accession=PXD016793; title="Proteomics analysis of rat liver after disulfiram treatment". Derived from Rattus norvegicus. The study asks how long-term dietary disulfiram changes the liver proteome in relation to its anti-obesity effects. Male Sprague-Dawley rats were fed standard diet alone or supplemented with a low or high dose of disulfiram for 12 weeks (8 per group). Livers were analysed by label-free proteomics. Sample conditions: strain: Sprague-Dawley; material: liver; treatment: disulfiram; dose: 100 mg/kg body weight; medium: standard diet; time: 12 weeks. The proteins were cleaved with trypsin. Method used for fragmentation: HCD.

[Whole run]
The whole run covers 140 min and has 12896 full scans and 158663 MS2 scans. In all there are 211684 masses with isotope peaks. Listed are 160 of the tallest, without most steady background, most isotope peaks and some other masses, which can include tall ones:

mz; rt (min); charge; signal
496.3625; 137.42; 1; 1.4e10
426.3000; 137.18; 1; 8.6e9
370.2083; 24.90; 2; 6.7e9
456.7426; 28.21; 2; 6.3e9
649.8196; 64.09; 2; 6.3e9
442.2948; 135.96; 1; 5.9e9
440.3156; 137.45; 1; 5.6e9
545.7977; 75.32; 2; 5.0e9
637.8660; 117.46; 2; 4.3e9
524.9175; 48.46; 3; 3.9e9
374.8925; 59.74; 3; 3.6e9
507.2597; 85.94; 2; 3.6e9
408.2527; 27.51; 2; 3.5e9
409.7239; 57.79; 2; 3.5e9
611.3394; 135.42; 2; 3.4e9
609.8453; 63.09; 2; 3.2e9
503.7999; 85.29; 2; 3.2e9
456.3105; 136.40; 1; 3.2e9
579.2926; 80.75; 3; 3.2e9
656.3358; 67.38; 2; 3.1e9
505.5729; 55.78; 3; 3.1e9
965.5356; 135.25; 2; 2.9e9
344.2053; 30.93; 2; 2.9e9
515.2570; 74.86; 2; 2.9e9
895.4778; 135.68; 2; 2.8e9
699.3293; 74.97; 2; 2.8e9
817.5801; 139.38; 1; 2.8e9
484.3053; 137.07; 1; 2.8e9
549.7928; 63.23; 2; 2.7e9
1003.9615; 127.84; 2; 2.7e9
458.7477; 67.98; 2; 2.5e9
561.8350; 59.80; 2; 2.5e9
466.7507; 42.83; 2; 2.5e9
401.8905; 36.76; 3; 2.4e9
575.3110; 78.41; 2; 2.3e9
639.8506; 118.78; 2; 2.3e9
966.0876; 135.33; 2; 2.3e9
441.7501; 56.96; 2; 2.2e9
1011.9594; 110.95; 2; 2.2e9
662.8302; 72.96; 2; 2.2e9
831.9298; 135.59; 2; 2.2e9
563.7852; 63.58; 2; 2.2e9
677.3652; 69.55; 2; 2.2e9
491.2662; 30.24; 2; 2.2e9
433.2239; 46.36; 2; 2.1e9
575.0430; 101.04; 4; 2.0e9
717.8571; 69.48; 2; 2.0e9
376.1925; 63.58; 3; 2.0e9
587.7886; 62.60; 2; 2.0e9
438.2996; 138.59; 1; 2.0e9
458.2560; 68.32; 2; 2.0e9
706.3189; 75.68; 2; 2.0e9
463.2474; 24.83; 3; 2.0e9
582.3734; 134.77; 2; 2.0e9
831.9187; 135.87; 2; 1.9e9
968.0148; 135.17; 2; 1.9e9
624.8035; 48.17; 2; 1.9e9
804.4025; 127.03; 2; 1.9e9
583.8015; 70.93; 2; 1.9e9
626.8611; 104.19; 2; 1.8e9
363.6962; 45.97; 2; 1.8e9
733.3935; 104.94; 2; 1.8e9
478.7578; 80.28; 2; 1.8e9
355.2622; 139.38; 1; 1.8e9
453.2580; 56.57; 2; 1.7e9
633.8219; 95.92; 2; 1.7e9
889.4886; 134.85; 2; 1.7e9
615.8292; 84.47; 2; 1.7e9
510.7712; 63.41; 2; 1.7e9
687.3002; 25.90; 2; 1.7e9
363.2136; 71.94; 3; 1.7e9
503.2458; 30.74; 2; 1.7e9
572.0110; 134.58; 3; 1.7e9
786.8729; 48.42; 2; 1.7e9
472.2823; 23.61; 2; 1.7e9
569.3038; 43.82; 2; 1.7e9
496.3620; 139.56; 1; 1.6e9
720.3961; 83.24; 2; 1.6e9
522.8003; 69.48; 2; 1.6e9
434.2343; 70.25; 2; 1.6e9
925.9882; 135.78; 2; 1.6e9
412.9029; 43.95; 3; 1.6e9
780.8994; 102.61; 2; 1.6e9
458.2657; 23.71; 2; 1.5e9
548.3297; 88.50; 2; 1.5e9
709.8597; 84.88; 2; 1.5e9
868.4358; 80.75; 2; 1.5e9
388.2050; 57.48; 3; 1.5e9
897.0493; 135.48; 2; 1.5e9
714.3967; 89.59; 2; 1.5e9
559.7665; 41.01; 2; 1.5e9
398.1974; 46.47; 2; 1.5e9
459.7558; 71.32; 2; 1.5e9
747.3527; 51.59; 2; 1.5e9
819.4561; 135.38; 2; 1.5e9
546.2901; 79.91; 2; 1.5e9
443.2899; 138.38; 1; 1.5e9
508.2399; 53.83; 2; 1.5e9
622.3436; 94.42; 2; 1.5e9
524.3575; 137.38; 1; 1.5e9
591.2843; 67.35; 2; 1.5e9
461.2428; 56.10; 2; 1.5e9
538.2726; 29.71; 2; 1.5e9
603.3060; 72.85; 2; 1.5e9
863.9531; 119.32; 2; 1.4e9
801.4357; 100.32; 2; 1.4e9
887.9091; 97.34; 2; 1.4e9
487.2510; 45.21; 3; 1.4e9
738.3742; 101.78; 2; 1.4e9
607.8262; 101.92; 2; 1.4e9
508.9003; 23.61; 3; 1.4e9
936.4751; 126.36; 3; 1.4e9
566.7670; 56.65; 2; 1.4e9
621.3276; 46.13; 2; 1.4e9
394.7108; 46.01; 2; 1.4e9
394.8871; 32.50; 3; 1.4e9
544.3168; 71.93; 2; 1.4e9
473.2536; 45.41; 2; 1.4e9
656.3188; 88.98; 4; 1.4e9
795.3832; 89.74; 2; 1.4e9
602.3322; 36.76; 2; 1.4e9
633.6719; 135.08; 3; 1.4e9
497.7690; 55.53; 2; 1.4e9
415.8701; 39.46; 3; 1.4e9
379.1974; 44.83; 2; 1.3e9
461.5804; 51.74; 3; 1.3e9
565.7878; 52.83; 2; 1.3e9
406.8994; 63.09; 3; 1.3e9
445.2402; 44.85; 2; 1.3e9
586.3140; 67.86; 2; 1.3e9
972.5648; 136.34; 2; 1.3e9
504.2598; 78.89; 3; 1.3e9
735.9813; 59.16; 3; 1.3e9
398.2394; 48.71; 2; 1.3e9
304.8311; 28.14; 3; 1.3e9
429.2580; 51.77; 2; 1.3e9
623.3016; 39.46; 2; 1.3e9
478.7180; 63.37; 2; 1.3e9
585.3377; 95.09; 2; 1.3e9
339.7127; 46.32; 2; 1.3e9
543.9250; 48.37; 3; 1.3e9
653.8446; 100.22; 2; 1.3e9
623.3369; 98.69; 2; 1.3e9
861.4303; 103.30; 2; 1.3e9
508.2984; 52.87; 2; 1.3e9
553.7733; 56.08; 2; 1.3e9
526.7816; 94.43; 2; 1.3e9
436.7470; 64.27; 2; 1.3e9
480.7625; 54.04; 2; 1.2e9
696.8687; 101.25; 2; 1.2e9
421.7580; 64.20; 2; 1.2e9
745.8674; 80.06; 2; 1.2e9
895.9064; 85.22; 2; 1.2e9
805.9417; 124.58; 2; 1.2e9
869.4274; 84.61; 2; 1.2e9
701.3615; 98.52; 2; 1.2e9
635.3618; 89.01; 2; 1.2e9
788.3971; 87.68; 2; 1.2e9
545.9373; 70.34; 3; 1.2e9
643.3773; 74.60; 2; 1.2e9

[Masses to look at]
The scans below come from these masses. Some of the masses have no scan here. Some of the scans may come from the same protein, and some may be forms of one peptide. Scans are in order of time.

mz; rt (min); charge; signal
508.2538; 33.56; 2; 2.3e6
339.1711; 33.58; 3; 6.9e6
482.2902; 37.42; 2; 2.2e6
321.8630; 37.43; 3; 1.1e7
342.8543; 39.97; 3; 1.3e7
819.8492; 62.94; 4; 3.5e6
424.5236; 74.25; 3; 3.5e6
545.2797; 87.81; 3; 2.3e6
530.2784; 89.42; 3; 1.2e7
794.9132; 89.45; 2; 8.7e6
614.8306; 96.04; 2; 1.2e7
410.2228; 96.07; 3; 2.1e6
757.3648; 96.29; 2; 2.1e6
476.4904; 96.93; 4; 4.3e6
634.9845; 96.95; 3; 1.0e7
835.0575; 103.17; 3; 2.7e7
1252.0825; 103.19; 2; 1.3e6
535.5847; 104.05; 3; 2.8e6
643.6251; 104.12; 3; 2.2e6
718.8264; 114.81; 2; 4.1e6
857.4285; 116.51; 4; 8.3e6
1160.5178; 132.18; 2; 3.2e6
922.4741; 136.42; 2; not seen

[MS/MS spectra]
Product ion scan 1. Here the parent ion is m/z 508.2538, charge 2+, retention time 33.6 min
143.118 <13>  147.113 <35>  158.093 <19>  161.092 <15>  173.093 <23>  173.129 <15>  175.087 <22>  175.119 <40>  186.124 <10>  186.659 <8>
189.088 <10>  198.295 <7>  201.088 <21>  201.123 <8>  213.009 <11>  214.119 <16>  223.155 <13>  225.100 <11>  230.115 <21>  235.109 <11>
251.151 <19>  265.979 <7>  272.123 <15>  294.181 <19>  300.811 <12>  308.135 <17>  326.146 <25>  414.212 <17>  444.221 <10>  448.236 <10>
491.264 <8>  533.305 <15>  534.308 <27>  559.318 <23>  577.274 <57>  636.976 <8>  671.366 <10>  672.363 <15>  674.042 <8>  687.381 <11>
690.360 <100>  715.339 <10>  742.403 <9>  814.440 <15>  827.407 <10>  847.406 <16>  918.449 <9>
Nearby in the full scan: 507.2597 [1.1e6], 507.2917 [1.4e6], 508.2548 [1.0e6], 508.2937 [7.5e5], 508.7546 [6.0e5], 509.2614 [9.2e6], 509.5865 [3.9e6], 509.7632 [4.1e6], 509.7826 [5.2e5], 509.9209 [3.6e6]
Candidates:
1. TSHLEC(cam)IR: 99%
Source protein: Inhibitor of carbonic anhydrase (Inhca, A0ABK0LXQ3)
Assigned peaks:
- 175.119: y1
- 448.236: y3
- 577.274: y4
- 690.360: y5
- 827.407: y6
- 414.212: y6^2
- 189.088: b2
- 326.146: b3
- 158.093: y1-NH3
- 308.135: b3-H2O
- 161.092: a2
- 223.155: int. HL-CO
- 225.100: int. SH
- 251.151: int. HL

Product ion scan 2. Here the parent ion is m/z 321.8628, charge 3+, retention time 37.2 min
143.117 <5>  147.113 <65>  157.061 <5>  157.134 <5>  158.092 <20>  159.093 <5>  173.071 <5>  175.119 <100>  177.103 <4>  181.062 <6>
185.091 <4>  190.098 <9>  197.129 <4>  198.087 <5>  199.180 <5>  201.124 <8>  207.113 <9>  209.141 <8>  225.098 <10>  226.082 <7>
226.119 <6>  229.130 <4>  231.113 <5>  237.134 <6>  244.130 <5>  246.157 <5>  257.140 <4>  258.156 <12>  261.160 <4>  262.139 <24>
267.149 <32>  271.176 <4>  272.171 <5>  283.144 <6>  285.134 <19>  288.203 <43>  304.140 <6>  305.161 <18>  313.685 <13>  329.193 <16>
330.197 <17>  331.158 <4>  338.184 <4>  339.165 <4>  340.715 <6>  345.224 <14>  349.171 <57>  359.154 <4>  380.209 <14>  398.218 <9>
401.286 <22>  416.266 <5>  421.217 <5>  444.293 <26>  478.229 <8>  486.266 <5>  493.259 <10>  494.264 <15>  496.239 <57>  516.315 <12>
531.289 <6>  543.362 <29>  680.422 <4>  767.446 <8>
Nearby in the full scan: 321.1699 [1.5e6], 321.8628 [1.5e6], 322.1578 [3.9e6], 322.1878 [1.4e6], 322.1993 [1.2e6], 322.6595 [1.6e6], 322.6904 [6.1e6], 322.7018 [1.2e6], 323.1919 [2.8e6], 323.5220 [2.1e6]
Candidates:
1. VPSHVVVAR: 99%
Source protein: Inhibitor of carbonic anhydrase (Inhca, A0ABK0LXQ3)
Assigned peaks:
- 175.119: y1
- 246.157: y2
- 345.224: y3
- 444.293: y4
- 543.362: y5
- 680.422: y6
- 340.715: y6^2
- 767.446: y7
- 197.129: b2
- 421.217: b4
- 158.092: y1-NH3
- 229.130: y2-NH3

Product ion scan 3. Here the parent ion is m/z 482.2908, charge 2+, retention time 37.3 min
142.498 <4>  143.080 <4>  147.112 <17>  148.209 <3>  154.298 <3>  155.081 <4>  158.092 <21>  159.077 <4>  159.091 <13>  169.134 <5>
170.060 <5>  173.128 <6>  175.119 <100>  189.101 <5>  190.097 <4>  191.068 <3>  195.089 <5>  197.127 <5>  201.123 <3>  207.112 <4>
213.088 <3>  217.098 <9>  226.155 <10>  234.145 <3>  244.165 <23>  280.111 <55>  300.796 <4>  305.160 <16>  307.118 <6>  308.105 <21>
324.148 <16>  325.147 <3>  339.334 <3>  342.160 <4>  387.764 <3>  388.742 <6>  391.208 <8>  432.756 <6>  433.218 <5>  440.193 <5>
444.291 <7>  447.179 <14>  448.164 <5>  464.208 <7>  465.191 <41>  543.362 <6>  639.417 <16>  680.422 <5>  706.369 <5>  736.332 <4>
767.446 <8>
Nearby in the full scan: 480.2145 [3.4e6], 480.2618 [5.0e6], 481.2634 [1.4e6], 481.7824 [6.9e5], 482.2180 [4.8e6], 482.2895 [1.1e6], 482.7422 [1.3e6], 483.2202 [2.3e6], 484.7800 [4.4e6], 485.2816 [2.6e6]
Same neutral mass as scan 2, at another charge and at about the same time. Recurring here: scan 2's b2, y1, y4, y5, y6 and y7.
Candidates:
1. VPSHVVVAR: 99%
Source protein: Inhibitor of carbonic anhydrase (Inhca, A0ABK0LXQ3)
Assigned peaks:
- 175.119: y1
- 444.291: y4
- 543.362: y5
- 680.422: y6
- 767.446: y7
- 432.756: y8^2
- 197.127: b2
- 158.092: y1-NH3
- 169.134: a2

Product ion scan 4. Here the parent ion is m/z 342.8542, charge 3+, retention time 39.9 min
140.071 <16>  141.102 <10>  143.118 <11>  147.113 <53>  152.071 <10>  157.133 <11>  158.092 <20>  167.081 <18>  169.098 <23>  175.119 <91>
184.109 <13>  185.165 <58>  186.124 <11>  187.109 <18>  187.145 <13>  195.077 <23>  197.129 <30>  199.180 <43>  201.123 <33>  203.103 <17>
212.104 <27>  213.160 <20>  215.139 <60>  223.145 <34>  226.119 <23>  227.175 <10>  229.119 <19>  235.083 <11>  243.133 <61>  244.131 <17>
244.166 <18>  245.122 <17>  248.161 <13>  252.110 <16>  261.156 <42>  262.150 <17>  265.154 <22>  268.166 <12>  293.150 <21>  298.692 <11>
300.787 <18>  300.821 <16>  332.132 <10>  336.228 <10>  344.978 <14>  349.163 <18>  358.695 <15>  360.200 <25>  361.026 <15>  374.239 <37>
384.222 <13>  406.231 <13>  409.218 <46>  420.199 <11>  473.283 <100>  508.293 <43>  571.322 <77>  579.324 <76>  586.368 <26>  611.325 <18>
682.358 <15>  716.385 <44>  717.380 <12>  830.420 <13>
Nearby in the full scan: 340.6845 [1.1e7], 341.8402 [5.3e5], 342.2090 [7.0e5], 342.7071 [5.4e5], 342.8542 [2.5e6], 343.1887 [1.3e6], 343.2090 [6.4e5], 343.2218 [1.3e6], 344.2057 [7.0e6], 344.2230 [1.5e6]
Candidates:
1. VPNHAVFSR: 99%
Source protein: Inhibitor of carbonic anhydrase (Inhca, A0ABK0LXQ3)
Assigned peaks:
- 175.119: y1
- 262.150: y2
- 409.218: y3
- 508.293: y4
- 579.324: y5
- 716.385: y6
- 358.695: y6^2
- 830.420: y7
- 197.129: b2
- 158.092: y1-NH3
- 245.122: y2-NH3
- 349.163: int. PNH
- 420.199: int. PNHA

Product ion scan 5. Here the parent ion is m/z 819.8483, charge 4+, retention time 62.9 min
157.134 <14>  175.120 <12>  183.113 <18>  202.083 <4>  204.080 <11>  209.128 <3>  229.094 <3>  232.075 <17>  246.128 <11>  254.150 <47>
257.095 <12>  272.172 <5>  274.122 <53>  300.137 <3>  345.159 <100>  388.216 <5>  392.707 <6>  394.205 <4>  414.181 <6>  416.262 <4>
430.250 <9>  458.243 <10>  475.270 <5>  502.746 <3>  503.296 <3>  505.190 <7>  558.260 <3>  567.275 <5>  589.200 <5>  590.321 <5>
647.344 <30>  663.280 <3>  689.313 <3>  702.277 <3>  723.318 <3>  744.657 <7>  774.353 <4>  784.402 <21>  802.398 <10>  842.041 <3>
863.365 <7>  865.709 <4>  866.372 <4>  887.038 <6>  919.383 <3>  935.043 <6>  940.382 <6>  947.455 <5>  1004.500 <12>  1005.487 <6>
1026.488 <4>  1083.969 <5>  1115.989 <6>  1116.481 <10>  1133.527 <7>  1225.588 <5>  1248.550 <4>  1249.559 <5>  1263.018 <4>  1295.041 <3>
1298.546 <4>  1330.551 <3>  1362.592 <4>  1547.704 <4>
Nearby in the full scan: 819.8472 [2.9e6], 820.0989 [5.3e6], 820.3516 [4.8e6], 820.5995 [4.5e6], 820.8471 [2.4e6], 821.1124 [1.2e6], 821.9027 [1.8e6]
Candidates:
1. LC(cam)ALC(cam)AGGNEPAHM(ox)C(cam)AANNDEGYHGSSGALR: 99%
Source protein: Inhibitor of carbonic anhydrase (Inhca, A0ABK0LXQ3)
Assigned peaks:
- 175.120: y1
- 416.262: y4
- 503.296: y5
- 590.321: y6
- 647.344: y7
- 784.402: y8
- 392.707: y8^2
- 947.455: y9
- 1004.500: y10
- 502.746: y10^2
- 1133.527: y11
- 567.275: y11^2
- 1248.550: y12
- 1362.592: y13
- 1547.704: y15
- 774.353: y15^2
- 1115.989: y21^2
- 863.365: y25^3
- 887.038: y26^3
- 940.382: y27^3
- 274.122: b2
- 345.159: b3
- 458.243: b4
- 689.313: b6
- 558.260: y11-H2O^2
- 1083.969: y21-CH4SO^2
- 246.128: a2
- 430.250: a4
- 204.080: int. C(cam)A-CO
- 229.094: int. NN
- 232.075: int. C(cam)A
- 505.190: int. C(cam)ALC(cam)
- 1116.481: y21^2 isotope
- 1249.559: y12 isotope

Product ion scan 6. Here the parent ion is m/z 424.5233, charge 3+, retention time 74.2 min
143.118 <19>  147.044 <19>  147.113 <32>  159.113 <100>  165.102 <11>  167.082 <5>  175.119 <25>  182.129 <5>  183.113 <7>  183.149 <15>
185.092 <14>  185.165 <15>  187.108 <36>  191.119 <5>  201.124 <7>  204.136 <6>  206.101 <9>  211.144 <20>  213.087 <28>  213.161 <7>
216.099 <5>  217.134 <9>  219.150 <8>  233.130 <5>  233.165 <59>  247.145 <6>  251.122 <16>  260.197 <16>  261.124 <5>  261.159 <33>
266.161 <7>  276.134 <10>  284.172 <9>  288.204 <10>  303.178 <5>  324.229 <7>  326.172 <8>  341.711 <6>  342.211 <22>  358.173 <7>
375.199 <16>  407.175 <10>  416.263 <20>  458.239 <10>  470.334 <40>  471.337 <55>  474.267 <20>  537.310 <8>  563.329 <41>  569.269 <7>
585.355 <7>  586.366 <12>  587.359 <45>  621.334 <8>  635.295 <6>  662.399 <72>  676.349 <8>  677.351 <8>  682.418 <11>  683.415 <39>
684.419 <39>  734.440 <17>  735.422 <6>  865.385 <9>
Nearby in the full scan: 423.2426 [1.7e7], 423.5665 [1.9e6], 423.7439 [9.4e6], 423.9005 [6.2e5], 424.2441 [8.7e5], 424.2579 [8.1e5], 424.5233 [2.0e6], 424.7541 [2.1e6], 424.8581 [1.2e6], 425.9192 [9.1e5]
Candidates:
1. MFQMFESSHK: 90%
Source protein: Inhibitor of carbonic anhydrase (Inhca, A0ABK0LXQ3)
Assigned peaks:
- 147.113: y1
- 284.172: y2
- 458.239: y4
- 865.385: y7
- 407.175: b3
- 266.161: y2-H2O
- 569.269: y5-H2O
- 251.122: a2

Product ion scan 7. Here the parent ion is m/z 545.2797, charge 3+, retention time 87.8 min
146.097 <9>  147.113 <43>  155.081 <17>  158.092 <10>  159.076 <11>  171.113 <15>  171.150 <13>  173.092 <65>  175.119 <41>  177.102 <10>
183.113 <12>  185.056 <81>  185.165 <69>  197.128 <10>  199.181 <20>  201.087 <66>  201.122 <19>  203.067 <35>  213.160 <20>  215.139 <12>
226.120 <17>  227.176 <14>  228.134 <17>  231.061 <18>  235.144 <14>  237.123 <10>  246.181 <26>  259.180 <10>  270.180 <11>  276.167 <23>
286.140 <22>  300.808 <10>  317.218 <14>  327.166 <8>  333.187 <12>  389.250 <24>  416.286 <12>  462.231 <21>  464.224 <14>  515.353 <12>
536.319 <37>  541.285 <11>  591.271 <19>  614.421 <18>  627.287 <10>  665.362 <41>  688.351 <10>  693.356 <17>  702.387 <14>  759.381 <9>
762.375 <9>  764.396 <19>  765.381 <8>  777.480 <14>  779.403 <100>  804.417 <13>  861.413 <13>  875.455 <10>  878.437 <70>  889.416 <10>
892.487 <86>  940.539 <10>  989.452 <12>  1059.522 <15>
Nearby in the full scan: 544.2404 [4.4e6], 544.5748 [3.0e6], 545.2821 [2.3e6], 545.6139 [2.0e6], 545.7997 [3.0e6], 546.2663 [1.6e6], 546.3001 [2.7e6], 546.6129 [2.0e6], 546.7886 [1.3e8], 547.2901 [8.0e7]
Candidates:
1. DDPQTHYYVVAVVK: 99%
Source protein: Inhibitor of carbonic anhydrase (Inhca, A0ABK0LXQ3)
Assigned peaks:
- 147.113: y1
- 246.181: y2
- 416.286: y4
- 515.353: y5
- 614.421: y6
- 777.480: y7
- 389.250: y7^2
- 940.539: y8
- 702.387: y12^2
- 231.061: b2
- 203.067: a2
Likely also present: VINAFNDGLK, 2+, precursor 545.80. Ions: b2 213.160, y3 317.218, y6 693.356, y7 764.396, y8 878.437

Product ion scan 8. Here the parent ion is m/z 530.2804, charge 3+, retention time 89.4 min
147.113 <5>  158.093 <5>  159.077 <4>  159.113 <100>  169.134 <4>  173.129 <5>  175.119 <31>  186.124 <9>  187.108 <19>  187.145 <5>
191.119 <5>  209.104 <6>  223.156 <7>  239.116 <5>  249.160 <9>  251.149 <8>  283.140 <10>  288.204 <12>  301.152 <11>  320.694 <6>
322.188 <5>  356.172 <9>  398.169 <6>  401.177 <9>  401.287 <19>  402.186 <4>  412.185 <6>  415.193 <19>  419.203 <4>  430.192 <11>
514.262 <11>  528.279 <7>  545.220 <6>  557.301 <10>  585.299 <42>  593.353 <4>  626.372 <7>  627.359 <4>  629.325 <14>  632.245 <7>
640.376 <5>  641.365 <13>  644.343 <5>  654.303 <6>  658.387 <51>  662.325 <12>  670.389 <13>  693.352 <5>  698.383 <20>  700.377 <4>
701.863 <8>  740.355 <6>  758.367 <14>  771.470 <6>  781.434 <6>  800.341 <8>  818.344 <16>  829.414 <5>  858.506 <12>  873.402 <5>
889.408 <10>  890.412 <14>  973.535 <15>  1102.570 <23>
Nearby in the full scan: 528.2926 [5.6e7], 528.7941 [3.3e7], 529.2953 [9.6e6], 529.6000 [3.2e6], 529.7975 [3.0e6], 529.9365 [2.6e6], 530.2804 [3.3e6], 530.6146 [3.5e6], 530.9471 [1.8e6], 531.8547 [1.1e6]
Candidates:
1. SVDGKEDSIQELLR: 99%
Source protein: Inhibitor of carbonic anhydrase (Inhca, A0ABK0LXQ3)
Assigned peaks:
- 175.119: y1
- 288.204: y2
- 401.287: y3
- 658.387: y5
- 771.470: y6
- 858.506: y7
- 973.535: y8
- 1102.570: y9
- 644.343: y11^2
- 701.863: y12^2
- 187.108: b2
- 818.344: b8
- 158.093: y1-NH3
- 640.376: y5-H2O
- 641.365: y5-NH3
- 320.694: y5-H2O^2
- 693.352: y12-NH3^2
- 800.341: b8-H2O
- 159.113: a2
- 186.124: int. GK
- 301.152: int. DGK
- 430.192: int. DGKE

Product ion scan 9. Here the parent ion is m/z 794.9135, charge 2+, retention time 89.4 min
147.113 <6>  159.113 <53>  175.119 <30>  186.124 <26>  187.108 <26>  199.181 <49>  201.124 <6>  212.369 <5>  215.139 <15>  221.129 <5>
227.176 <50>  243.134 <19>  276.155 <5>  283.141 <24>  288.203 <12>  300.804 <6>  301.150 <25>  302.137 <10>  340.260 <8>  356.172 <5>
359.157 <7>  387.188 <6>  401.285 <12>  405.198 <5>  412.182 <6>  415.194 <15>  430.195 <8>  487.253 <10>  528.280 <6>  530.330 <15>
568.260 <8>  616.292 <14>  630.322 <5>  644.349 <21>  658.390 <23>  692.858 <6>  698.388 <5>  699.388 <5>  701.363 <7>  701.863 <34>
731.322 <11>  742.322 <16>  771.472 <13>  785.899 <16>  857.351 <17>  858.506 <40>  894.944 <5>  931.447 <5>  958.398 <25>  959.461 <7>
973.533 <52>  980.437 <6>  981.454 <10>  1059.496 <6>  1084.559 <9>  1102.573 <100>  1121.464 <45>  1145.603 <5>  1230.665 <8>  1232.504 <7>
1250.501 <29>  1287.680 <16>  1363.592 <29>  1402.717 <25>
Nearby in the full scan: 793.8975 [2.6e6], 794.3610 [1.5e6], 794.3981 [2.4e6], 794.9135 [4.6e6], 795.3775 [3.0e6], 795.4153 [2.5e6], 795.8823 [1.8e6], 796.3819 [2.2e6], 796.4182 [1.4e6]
The same neutral mass as scan 8, at another charge and at about the same time. The peaks in common include that scan's y3, y5, y6, y7, y8, y9, y11^2 and y12^2.
Candidates:
1. SVDGKEDSIQELLR: 99%
Source protein: Inhibitor of carbonic anhydrase (Inhca, A0ABK0LXQ3)
Assigned peaks:
- 175.119: y1
- 288.203: y2
- 401.285: y3
- 530.330: y4
- 658.390: y5
- 771.472: y6
- 858.506: y7
- 973.533: y8
- 1102.573: y9
- 1230.665: y10
- 1287.680: y11
- 644.349: y11^2
- 1402.717: y12
- 701.863: y12^2
- 187.108: b2
- 302.137: b3
- 359.157: b4
- 487.253: b5
- 616.292: b6
- 731.322: b7
- 931.447: b9
- 1059.496: b10
- 1084.559: y9-H2O
- 692.858: y12-H2O^2
- 159.113: a2
- 785.899: parent-H2O^2
- 186.124: int. GK
- 201.124: int. SI
- 215.139: int. EL-CO
- 243.134: int. EL
- 301.150: int. DGK
- 430.195: int. DGKE
Likely also present: LLLEYTDSSYEEK, 2+, precursor 795.38. Ions: y1 147.113, b2 227.176, y2 276.155, b3 340.260, y3 405.198, y4 568.260, y6 742.322, y7 857.351, y8 958.398, y9 1121.464, y10 1250.501, y11 1363.592

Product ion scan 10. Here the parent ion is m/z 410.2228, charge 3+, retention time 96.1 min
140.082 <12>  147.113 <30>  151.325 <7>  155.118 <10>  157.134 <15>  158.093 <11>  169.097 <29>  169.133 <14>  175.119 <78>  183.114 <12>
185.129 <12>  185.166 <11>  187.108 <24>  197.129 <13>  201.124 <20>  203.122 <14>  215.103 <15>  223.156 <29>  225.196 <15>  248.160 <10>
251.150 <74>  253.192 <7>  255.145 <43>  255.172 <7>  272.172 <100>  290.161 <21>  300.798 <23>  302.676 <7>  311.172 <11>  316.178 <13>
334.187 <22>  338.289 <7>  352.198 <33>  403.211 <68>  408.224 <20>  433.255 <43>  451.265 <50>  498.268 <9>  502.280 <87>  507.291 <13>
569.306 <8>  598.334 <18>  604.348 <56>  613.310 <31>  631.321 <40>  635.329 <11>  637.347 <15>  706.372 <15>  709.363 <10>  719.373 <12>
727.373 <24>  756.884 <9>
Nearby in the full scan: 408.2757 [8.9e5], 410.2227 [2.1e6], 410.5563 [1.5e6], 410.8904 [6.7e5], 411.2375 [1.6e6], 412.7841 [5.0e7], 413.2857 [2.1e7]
Candidates:
1. HLTVFEVMPR: 99%
Source protein: Inhibitor of carbonic anhydrase (Inhca, A0ABK0LXQ3)
Assigned peaks:
- 175.119: y1
- 272.172: y2
- 403.211: y3
- 502.280: y4
- 631.321: y5
- 251.150: b2
- 352.198: b3
- 451.265: b4
- 598.334: b5
- 727.373: b6
- 158.093: y1-NH3
- 255.145: y2-NH3
- 613.310: y5-H2O
- 334.187: b3-H2O
- 433.255: b4-H2O
- 709.363: b6-H2O
- 223.156: a2
- 183.114: int. TV-H2O
- 201.124: int. TV

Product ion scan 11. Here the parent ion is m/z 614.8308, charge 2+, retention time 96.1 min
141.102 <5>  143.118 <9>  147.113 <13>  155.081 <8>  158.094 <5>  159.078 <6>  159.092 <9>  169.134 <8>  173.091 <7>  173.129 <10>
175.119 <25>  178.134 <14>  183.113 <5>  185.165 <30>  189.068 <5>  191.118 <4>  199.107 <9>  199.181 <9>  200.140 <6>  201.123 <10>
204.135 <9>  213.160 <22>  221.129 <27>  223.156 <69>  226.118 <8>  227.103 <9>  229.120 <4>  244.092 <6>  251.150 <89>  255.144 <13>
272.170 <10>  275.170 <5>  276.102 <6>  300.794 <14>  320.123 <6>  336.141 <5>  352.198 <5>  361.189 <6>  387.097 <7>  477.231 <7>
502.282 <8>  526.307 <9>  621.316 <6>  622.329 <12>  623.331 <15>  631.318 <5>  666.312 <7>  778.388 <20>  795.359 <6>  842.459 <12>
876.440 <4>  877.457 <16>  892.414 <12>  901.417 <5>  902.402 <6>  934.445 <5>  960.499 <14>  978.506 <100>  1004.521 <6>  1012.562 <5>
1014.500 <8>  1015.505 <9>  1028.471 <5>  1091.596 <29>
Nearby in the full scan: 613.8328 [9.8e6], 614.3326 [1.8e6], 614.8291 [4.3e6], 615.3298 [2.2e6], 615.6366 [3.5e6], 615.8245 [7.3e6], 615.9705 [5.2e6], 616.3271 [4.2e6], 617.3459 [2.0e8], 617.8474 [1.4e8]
The same neutral mass as scan 10, in a different charge state and at about the same time. The peaks in common include that scan's b2, b3, y1, y2, y4 and y5.
Candidates:
1. HLTVFEVMPR: 99%
Source protein: Inhibitor of carbonic anhydrase (Inhca, A0ABK0LXQ3)
Assigned peaks:
- 175.119: y1
- 272.170: y2
- 502.282: y4
- 631.318: y5
- 778.388: y6
- 877.457: y7
- 978.506: y8
- 1091.596: y9
- 251.150: b2
- 352.198: b3
- 158.094: y1-NH3
- 255.144: y2-NH3
- 960.499: y8-H2O
- 223.156: a2
- 173.129: int. TV-CO
- 183.113: int. TV-H2O
- 201.123: int. TV
- 229.120: int. EV
- 477.231: int. TVFE

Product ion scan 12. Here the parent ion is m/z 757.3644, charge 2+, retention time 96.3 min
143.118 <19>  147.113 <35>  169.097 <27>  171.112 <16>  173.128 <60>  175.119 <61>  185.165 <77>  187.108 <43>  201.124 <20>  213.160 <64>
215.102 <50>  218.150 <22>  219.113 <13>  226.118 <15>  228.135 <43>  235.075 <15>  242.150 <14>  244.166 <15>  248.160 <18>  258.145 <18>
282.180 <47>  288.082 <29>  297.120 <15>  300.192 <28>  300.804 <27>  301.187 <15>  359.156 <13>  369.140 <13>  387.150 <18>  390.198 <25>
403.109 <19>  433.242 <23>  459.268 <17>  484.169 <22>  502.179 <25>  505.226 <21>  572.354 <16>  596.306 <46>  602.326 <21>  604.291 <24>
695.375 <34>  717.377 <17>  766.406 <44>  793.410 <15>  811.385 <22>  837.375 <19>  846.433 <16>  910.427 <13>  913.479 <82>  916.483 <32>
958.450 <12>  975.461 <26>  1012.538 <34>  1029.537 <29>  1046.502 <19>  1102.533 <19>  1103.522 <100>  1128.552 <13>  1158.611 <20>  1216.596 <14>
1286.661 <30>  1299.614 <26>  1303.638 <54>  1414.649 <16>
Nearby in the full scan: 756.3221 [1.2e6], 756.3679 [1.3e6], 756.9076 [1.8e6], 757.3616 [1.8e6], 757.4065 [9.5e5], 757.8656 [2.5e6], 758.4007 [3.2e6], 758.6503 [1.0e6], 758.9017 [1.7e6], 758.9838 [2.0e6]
Candidates:
1. VDGN(deam)DVFAVYNATK: 95%
Source protein: 2-oxoisovalerate dehydrogenase subunit alpha, mitochondrial (Bckdha, P11960)
Assigned peaks:
- 147.113: y1
- 248.160: y2
- 433.242: y4
- 596.306: y5
- 695.375: y6
- 766.406: y7
- 913.479: y8
- 1012.538: y9
- 1299.614: y12
- 1414.649: y13
- 215.102: b2
- 387.150: b4
- 502.179: b5
- 301.187: y3-H2O
- 369.140: b4-H2O
- 484.169: b5-H2O
- 187.108: a2
- 359.156: a4
- 288.082: int. DGN(deam)
- 403.109: int. DGN(deam)D

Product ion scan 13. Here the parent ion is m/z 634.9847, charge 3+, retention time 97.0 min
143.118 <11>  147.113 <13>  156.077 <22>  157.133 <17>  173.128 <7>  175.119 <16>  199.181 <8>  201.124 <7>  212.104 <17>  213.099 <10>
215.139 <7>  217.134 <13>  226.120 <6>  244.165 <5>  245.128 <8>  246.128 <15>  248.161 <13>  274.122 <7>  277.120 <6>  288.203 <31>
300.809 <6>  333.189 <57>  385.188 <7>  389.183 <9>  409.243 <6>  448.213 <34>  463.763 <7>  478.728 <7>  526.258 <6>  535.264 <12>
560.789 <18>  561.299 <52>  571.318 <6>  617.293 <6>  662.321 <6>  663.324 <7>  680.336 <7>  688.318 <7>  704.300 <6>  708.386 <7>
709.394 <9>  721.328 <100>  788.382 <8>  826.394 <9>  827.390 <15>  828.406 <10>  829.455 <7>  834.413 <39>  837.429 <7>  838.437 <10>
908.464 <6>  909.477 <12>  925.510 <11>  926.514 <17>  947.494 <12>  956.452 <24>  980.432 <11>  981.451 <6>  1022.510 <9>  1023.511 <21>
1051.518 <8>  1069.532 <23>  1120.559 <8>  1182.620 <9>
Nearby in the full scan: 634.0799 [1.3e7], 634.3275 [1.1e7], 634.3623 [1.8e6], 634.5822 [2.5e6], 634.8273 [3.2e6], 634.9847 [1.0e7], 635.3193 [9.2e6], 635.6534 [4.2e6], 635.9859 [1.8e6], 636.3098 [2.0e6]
Candidates:
1. GLKHEDFELLC(cam)LDGTR: 99%
Source protein: Inhibitor of carbonic anhydrase (Inhca, A0ABK0LXQ3)
Assigned peaks:
- 175.119: y1
- 333.189: y3
- 448.213: y4
- 561.299: y5
- 721.328: y6
- 834.413: y7
- 947.494: y8
- 680.336: b6
- 827.390: b7
- 956.452: b8
- 478.728: b8^2
- 1069.532: b9
- 535.264: b9^2
- 1182.620: b10
- 704.300: y6-NH3
- 662.321: b6-H2O
- 1051.518: b9-H2O
- 526.258: b9-H2O^2
- 663.324: b11-NH3^2
- 143.118: a2
- 246.128: int. LC(cam)-CO
- 274.122: int. LC(cam)
- 277.120: int. FE

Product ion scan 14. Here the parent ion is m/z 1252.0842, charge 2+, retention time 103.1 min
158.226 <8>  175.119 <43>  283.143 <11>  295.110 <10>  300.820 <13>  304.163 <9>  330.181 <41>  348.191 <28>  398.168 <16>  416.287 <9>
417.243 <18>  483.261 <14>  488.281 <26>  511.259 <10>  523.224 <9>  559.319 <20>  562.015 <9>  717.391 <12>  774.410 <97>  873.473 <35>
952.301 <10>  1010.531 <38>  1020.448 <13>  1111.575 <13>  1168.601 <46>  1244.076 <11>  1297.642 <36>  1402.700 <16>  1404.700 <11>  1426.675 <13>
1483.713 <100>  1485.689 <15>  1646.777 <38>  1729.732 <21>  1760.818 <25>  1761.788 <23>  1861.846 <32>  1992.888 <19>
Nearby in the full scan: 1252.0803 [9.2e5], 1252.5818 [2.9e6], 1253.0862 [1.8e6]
Candidates:
1. ISFYMTNYGEEGTHVGSAAALER: 99%
Source protein: 2-oxoisovalerate dehydrogenase subunit alpha, mitochondrial (Bckdha, P11960)
Assigned peaks:
- 175.119: y1
- 304.163: y2
- 417.243: y3
- 488.281: y4
- 559.319: y5
- 717.391: y7
- 774.410: y8
- 873.473: y9
- 1010.531: y10
- 1111.575: y11
- 1168.601: y12
- 1297.642: y13
- 1426.675: y14
- 1483.713: y15
- 1646.777: y16
- 1760.818: y17
- 1861.846: y18
- 1992.888: y19
- 348.191: b3
- 511.259: b4
- 1020.448: b8
- 1729.732: b15
- 330.181: b3-H2O
- 483.261: a4
- 295.110: int. YM
- 398.168: int. SFY

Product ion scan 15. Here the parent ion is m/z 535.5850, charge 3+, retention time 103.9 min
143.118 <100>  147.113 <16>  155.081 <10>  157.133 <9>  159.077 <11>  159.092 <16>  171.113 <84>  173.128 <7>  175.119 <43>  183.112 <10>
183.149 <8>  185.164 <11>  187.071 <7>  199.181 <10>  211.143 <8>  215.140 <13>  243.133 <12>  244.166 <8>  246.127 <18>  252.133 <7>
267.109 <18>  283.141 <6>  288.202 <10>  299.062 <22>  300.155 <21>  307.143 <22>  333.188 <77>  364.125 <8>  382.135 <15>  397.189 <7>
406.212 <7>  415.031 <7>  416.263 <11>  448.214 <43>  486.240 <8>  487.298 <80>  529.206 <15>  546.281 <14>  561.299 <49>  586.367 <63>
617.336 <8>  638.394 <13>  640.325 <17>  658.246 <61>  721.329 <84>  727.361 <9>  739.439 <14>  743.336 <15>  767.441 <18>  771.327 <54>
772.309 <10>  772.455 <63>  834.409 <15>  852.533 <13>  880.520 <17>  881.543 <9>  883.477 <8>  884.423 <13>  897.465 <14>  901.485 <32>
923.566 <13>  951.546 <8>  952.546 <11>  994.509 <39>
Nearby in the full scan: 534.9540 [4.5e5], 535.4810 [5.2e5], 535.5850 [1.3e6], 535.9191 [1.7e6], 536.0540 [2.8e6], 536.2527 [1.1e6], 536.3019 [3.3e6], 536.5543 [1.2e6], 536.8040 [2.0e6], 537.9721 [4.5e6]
Against scan 13, this peptide measures about 298.20 Da lighter. The peaks in common include scan 13's y1, y3, y4, y5, y6 and y7. Moved by the same mass: that scan's b6 to 382.135 (b3 here), b8 to 658.246 (b5 here), b9 to 771.327 (b6 here).
Candidates:
1. HEDFELLC(cam)LDGTR: 99%
Source protein: Inhibitor of carbonic anhydrase (Inhca, A0ABK0LXQ3)
Assigned peaks:
- 175.119: y1
- 333.188: y3
- 448.214: y4
- 561.299: y5
- 721.329: y6
- 834.409: y7
- 267.109: b2
- 382.135: b3
- 529.206: b4
- 658.246: b5
- 771.327: b6
- 364.125: b3-H2O
- 743.336: a6

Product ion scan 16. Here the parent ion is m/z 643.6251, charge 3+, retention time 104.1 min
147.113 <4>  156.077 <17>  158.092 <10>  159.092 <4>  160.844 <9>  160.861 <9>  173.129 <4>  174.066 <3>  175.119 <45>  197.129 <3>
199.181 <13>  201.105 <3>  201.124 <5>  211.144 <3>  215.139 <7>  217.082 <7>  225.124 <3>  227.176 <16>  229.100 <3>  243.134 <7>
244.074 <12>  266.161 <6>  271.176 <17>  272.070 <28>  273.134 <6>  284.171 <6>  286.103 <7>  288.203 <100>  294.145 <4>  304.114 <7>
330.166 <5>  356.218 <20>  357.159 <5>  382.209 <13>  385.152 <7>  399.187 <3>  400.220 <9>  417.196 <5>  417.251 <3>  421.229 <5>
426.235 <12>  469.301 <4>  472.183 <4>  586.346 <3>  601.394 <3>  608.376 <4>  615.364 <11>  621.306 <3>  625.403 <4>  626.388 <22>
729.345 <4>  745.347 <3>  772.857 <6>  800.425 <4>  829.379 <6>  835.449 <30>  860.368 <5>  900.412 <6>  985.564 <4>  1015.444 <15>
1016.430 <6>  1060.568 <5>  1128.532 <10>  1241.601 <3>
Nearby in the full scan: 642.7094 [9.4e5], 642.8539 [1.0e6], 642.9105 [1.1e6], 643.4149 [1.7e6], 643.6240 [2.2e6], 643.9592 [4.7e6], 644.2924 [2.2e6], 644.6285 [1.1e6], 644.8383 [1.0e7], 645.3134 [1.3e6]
Candidates:
1. (pyro)-QC(cam)LSSELLDAC(cam)TFHKH: 99%
Source protein: Inhibitor of carbonic anhydrase (Inhca, A0ABK0LXQ3)
Assigned peaks:
- 156.077: y1
- 284.171: y2
- 421.229: y3
- 829.379: y6
- 900.412: y7
- 1015.444: y8
- 1128.532: y9
- 1241.601: y10
- 621.306: y10^2
- 729.345: y12^2
- 772.857: y13^2
- 272.070: b2
- 385.152: b3
- 472.183: b4
- 266.161: y2-H2O
- 244.074: a2
- 357.159: a3
- 286.103: int. SSE-H2O
- 304.114: int. SSE
- 330.166: int. SEL
- 356.218: int. ELL
- 417.196: int. LSSE

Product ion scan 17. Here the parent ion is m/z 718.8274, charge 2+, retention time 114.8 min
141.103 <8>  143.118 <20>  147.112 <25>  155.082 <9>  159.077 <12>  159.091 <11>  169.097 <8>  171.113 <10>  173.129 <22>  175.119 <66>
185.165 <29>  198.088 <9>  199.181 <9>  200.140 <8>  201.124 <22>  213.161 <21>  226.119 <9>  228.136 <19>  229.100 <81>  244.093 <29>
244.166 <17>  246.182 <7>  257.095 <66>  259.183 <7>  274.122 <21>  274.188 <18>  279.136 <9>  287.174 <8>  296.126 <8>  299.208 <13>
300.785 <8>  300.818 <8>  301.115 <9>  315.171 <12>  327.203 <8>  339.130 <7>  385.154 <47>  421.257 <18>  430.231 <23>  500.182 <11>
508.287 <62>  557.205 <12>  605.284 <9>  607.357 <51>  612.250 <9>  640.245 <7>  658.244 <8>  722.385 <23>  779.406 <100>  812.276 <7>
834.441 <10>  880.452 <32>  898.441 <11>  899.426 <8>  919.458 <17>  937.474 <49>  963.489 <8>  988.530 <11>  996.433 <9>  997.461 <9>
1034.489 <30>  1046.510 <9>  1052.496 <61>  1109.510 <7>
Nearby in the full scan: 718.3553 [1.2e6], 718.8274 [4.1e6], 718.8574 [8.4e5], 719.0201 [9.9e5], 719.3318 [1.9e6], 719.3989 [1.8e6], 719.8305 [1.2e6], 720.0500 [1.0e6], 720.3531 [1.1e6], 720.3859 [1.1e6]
Candidates:
1. C(pyrocam)LQDGTGDVSFVR: 75%
Source protein: Inhibitor of carbonic anhydrase (Inhca, A0ABK0LXQ3), if the peptide is right
Assigned peaks:
- 175.119: y1
- 274.188: y2
- 421.257: y3
- 508.287: y4
- 607.357: y5
- 722.385: y6
- 779.406: y7
- 880.452: y8
- 937.474: y9
- 1052.496: y10
- 257.095: b2
- 385.154: b3
- 500.182: b4
- 557.205: b5
- 658.244: b6
- 919.458: y9-H2O
- 1034.489: y10-H2O
- 640.245: b6-H2O
- 229.100: a2
- 159.077: int. GT
- 244.093: int. QD
- 301.115: int. QDG

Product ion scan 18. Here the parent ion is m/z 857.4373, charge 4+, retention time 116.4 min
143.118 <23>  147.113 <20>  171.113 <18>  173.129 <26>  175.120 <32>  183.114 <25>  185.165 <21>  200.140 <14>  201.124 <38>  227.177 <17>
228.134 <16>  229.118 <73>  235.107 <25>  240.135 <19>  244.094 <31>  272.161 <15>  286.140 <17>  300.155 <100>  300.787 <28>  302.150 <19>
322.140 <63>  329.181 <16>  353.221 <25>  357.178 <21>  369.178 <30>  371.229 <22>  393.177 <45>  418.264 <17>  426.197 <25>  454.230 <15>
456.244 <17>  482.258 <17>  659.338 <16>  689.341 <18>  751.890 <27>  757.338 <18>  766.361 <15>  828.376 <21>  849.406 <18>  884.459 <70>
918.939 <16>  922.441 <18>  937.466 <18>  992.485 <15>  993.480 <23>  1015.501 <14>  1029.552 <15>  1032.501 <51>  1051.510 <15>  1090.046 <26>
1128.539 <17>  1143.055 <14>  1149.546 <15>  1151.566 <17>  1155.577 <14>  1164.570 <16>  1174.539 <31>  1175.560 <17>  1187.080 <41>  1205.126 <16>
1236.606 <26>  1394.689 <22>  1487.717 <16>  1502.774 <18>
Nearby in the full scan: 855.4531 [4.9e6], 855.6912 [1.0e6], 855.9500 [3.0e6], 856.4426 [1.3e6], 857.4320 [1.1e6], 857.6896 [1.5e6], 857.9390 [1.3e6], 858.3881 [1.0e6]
Candidates:
1. IDAVTVDGALVAEADLPHHSLKPIM(ox)AEYYGSK: 90%
Source protein: Inhibitor of carbonic anhydrase (Inhca, A0ABK0LXQ3)
Assigned peaks:
- 147.113: y1
- 454.230: y4
- 1174.539: y10
- 1502.774: y13
- 751.890: y13^2
- 937.466: y16^2
- 1051.510: y18^2
- 1151.566: y20^2
- 1187.080: y21^2
- 1236.606: y22^2
- 229.118: b2
- 300.155: b3
- 1143.055: y20-NH3^2
- 482.258: b5-H2O
- 201.124: a2
- 272.161: a3
- 244.094: int. DGA
- 286.140: int. DAV
- 357.178: int. DGAL
- 371.229: int. AVTV

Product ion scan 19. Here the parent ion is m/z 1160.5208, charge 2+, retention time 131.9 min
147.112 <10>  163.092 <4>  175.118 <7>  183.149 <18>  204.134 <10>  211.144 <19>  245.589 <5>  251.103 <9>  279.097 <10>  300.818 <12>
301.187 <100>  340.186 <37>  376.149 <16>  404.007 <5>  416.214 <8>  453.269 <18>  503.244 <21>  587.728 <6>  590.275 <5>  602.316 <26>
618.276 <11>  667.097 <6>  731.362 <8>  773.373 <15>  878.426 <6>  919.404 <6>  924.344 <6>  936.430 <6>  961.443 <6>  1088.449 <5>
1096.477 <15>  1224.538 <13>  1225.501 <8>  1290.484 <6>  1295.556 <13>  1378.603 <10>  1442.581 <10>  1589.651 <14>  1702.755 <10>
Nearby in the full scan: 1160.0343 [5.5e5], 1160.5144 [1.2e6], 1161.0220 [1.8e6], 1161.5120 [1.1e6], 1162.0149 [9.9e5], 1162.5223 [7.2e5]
Candidates:
1. DYPLELFM(ox)AQC(cam)YGNVSDPGK: 99%
Source protein: 2-oxoisovalerate dehydrogenase subunit alpha, mitochondrial (Bckdha, P11960)
Assigned peaks:
- 147.112: y1
- 204.134: y2
- 301.187: y3
- 416.214: y4
- 503.244: y5
- 602.316: y6
- 773.373: y8
- 936.430: y9
- 1096.477: y10
- 1295.556: y12
- 1442.581: y13
- 1589.651: y14
- 1702.755: y15
- 279.097: b2
- 376.149: b3
- 618.276: b5
- 731.362: b6
- 878.426: b7
- 1224.538: b10
- 919.404: y9-NH3
- 1378.603: y13-CH4SO
- 251.103: a2
- 183.149: int. PL-CO
- 211.144: int. PL
- 340.186: int. PLE
- 453.269: int. PLEL

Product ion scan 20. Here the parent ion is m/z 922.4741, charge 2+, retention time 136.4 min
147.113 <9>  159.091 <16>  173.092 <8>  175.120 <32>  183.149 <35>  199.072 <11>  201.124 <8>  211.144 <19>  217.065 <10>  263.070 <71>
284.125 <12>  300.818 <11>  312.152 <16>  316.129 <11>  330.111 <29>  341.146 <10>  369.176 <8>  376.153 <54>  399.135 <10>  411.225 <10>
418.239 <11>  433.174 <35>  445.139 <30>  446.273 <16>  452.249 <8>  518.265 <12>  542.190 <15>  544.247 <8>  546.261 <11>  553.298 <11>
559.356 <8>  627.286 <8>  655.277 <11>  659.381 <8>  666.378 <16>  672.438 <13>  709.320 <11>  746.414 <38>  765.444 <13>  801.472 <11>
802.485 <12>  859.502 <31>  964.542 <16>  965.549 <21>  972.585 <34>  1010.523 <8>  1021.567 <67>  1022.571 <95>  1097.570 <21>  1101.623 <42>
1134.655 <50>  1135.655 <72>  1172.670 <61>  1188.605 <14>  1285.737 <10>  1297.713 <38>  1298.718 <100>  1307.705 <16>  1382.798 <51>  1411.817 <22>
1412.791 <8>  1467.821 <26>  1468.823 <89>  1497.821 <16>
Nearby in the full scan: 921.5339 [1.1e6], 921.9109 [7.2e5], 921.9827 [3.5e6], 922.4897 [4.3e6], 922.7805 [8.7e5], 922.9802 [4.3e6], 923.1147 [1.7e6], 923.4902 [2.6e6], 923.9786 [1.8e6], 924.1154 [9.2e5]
Candidates: unknown

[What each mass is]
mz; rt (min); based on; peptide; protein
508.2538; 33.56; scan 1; TSHLEC(cam)IR; Inhca
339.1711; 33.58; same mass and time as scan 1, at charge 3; TSHLEC(cam)IR; Inhca
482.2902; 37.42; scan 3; VPSHVVVAR; Inhca
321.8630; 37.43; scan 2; VPSHVVVAR; Inhca
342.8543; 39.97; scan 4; VPNHAVFSR; Inhca
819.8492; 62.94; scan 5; LC(cam)ALC(cam)AGGNEPAHM(ox)C(cam)AANNDEGYHGSSGALR; Inhca
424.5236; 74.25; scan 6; MFQMFESSHK; Inhca
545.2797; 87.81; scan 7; DDPQTHYYVVAVVK; Inhca
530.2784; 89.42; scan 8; SVDGKEDSIQELLR; Inhca
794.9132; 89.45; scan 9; SVDGKEDSIQELLR; Inhca
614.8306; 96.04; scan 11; HLTVFEVMPR; Inhca
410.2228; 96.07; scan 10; HLTVFEVMPR; Inhca
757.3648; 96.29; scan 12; VDGN(deam)DVFAVYNATK; Bckdha
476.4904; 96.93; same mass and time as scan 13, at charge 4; GLKHEDFELLC(cam)LDGTR; Inhca
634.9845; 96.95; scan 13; GLKHEDFELLC(cam)LDGTR; Inhca
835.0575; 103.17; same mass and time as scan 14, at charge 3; ISFYMTNYGEEGTHVGSAAALER; Bckdha
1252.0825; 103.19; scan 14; ISFYMTNYGEEGTHVGSAAALER; Bckdha
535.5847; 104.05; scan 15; HEDFELLC(cam)LDGTR; Inhca
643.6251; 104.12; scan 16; (pyro)-QC(cam)LSSELLDAC(cam)TFHKH; Inhca
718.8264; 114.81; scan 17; C(pyrocam)LQDGTGDVSFVR (uncertain); Inhca, if the peptide is right
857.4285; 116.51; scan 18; IDAVTVDGALVAEADLPHHSLKPIM(ox)AEYYGSK; Inhca
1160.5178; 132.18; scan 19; DYPLELFM(ox)AQC(cam)YGNVSDPGK; Bckdha
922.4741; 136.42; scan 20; unassigned; -

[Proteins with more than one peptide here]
- Scans 1, 2, 3, 4, 5, 6, 7, 8, 9, 10, 11, 13, 15, 16 and 18: 12 peptides of Inhibitor of carbonic anhydrase (Inhca, A0ABK0LXQ3). These scans cover residues 170-177, 184-229, 334-343, 373-395, 622-652, 683-698, 712-720, 747-756 and 793-808 of its 808 residues. Scan 17 may belong here too.
- Scans 12, 14 and 19: 3 peptides of 2-oxoisovalerate dehydrogenase subunit alpha, mitochondrial (Bckdha, P11960). These scans cover residues 124-146, 164-183 and 294-307 of its 441 residues.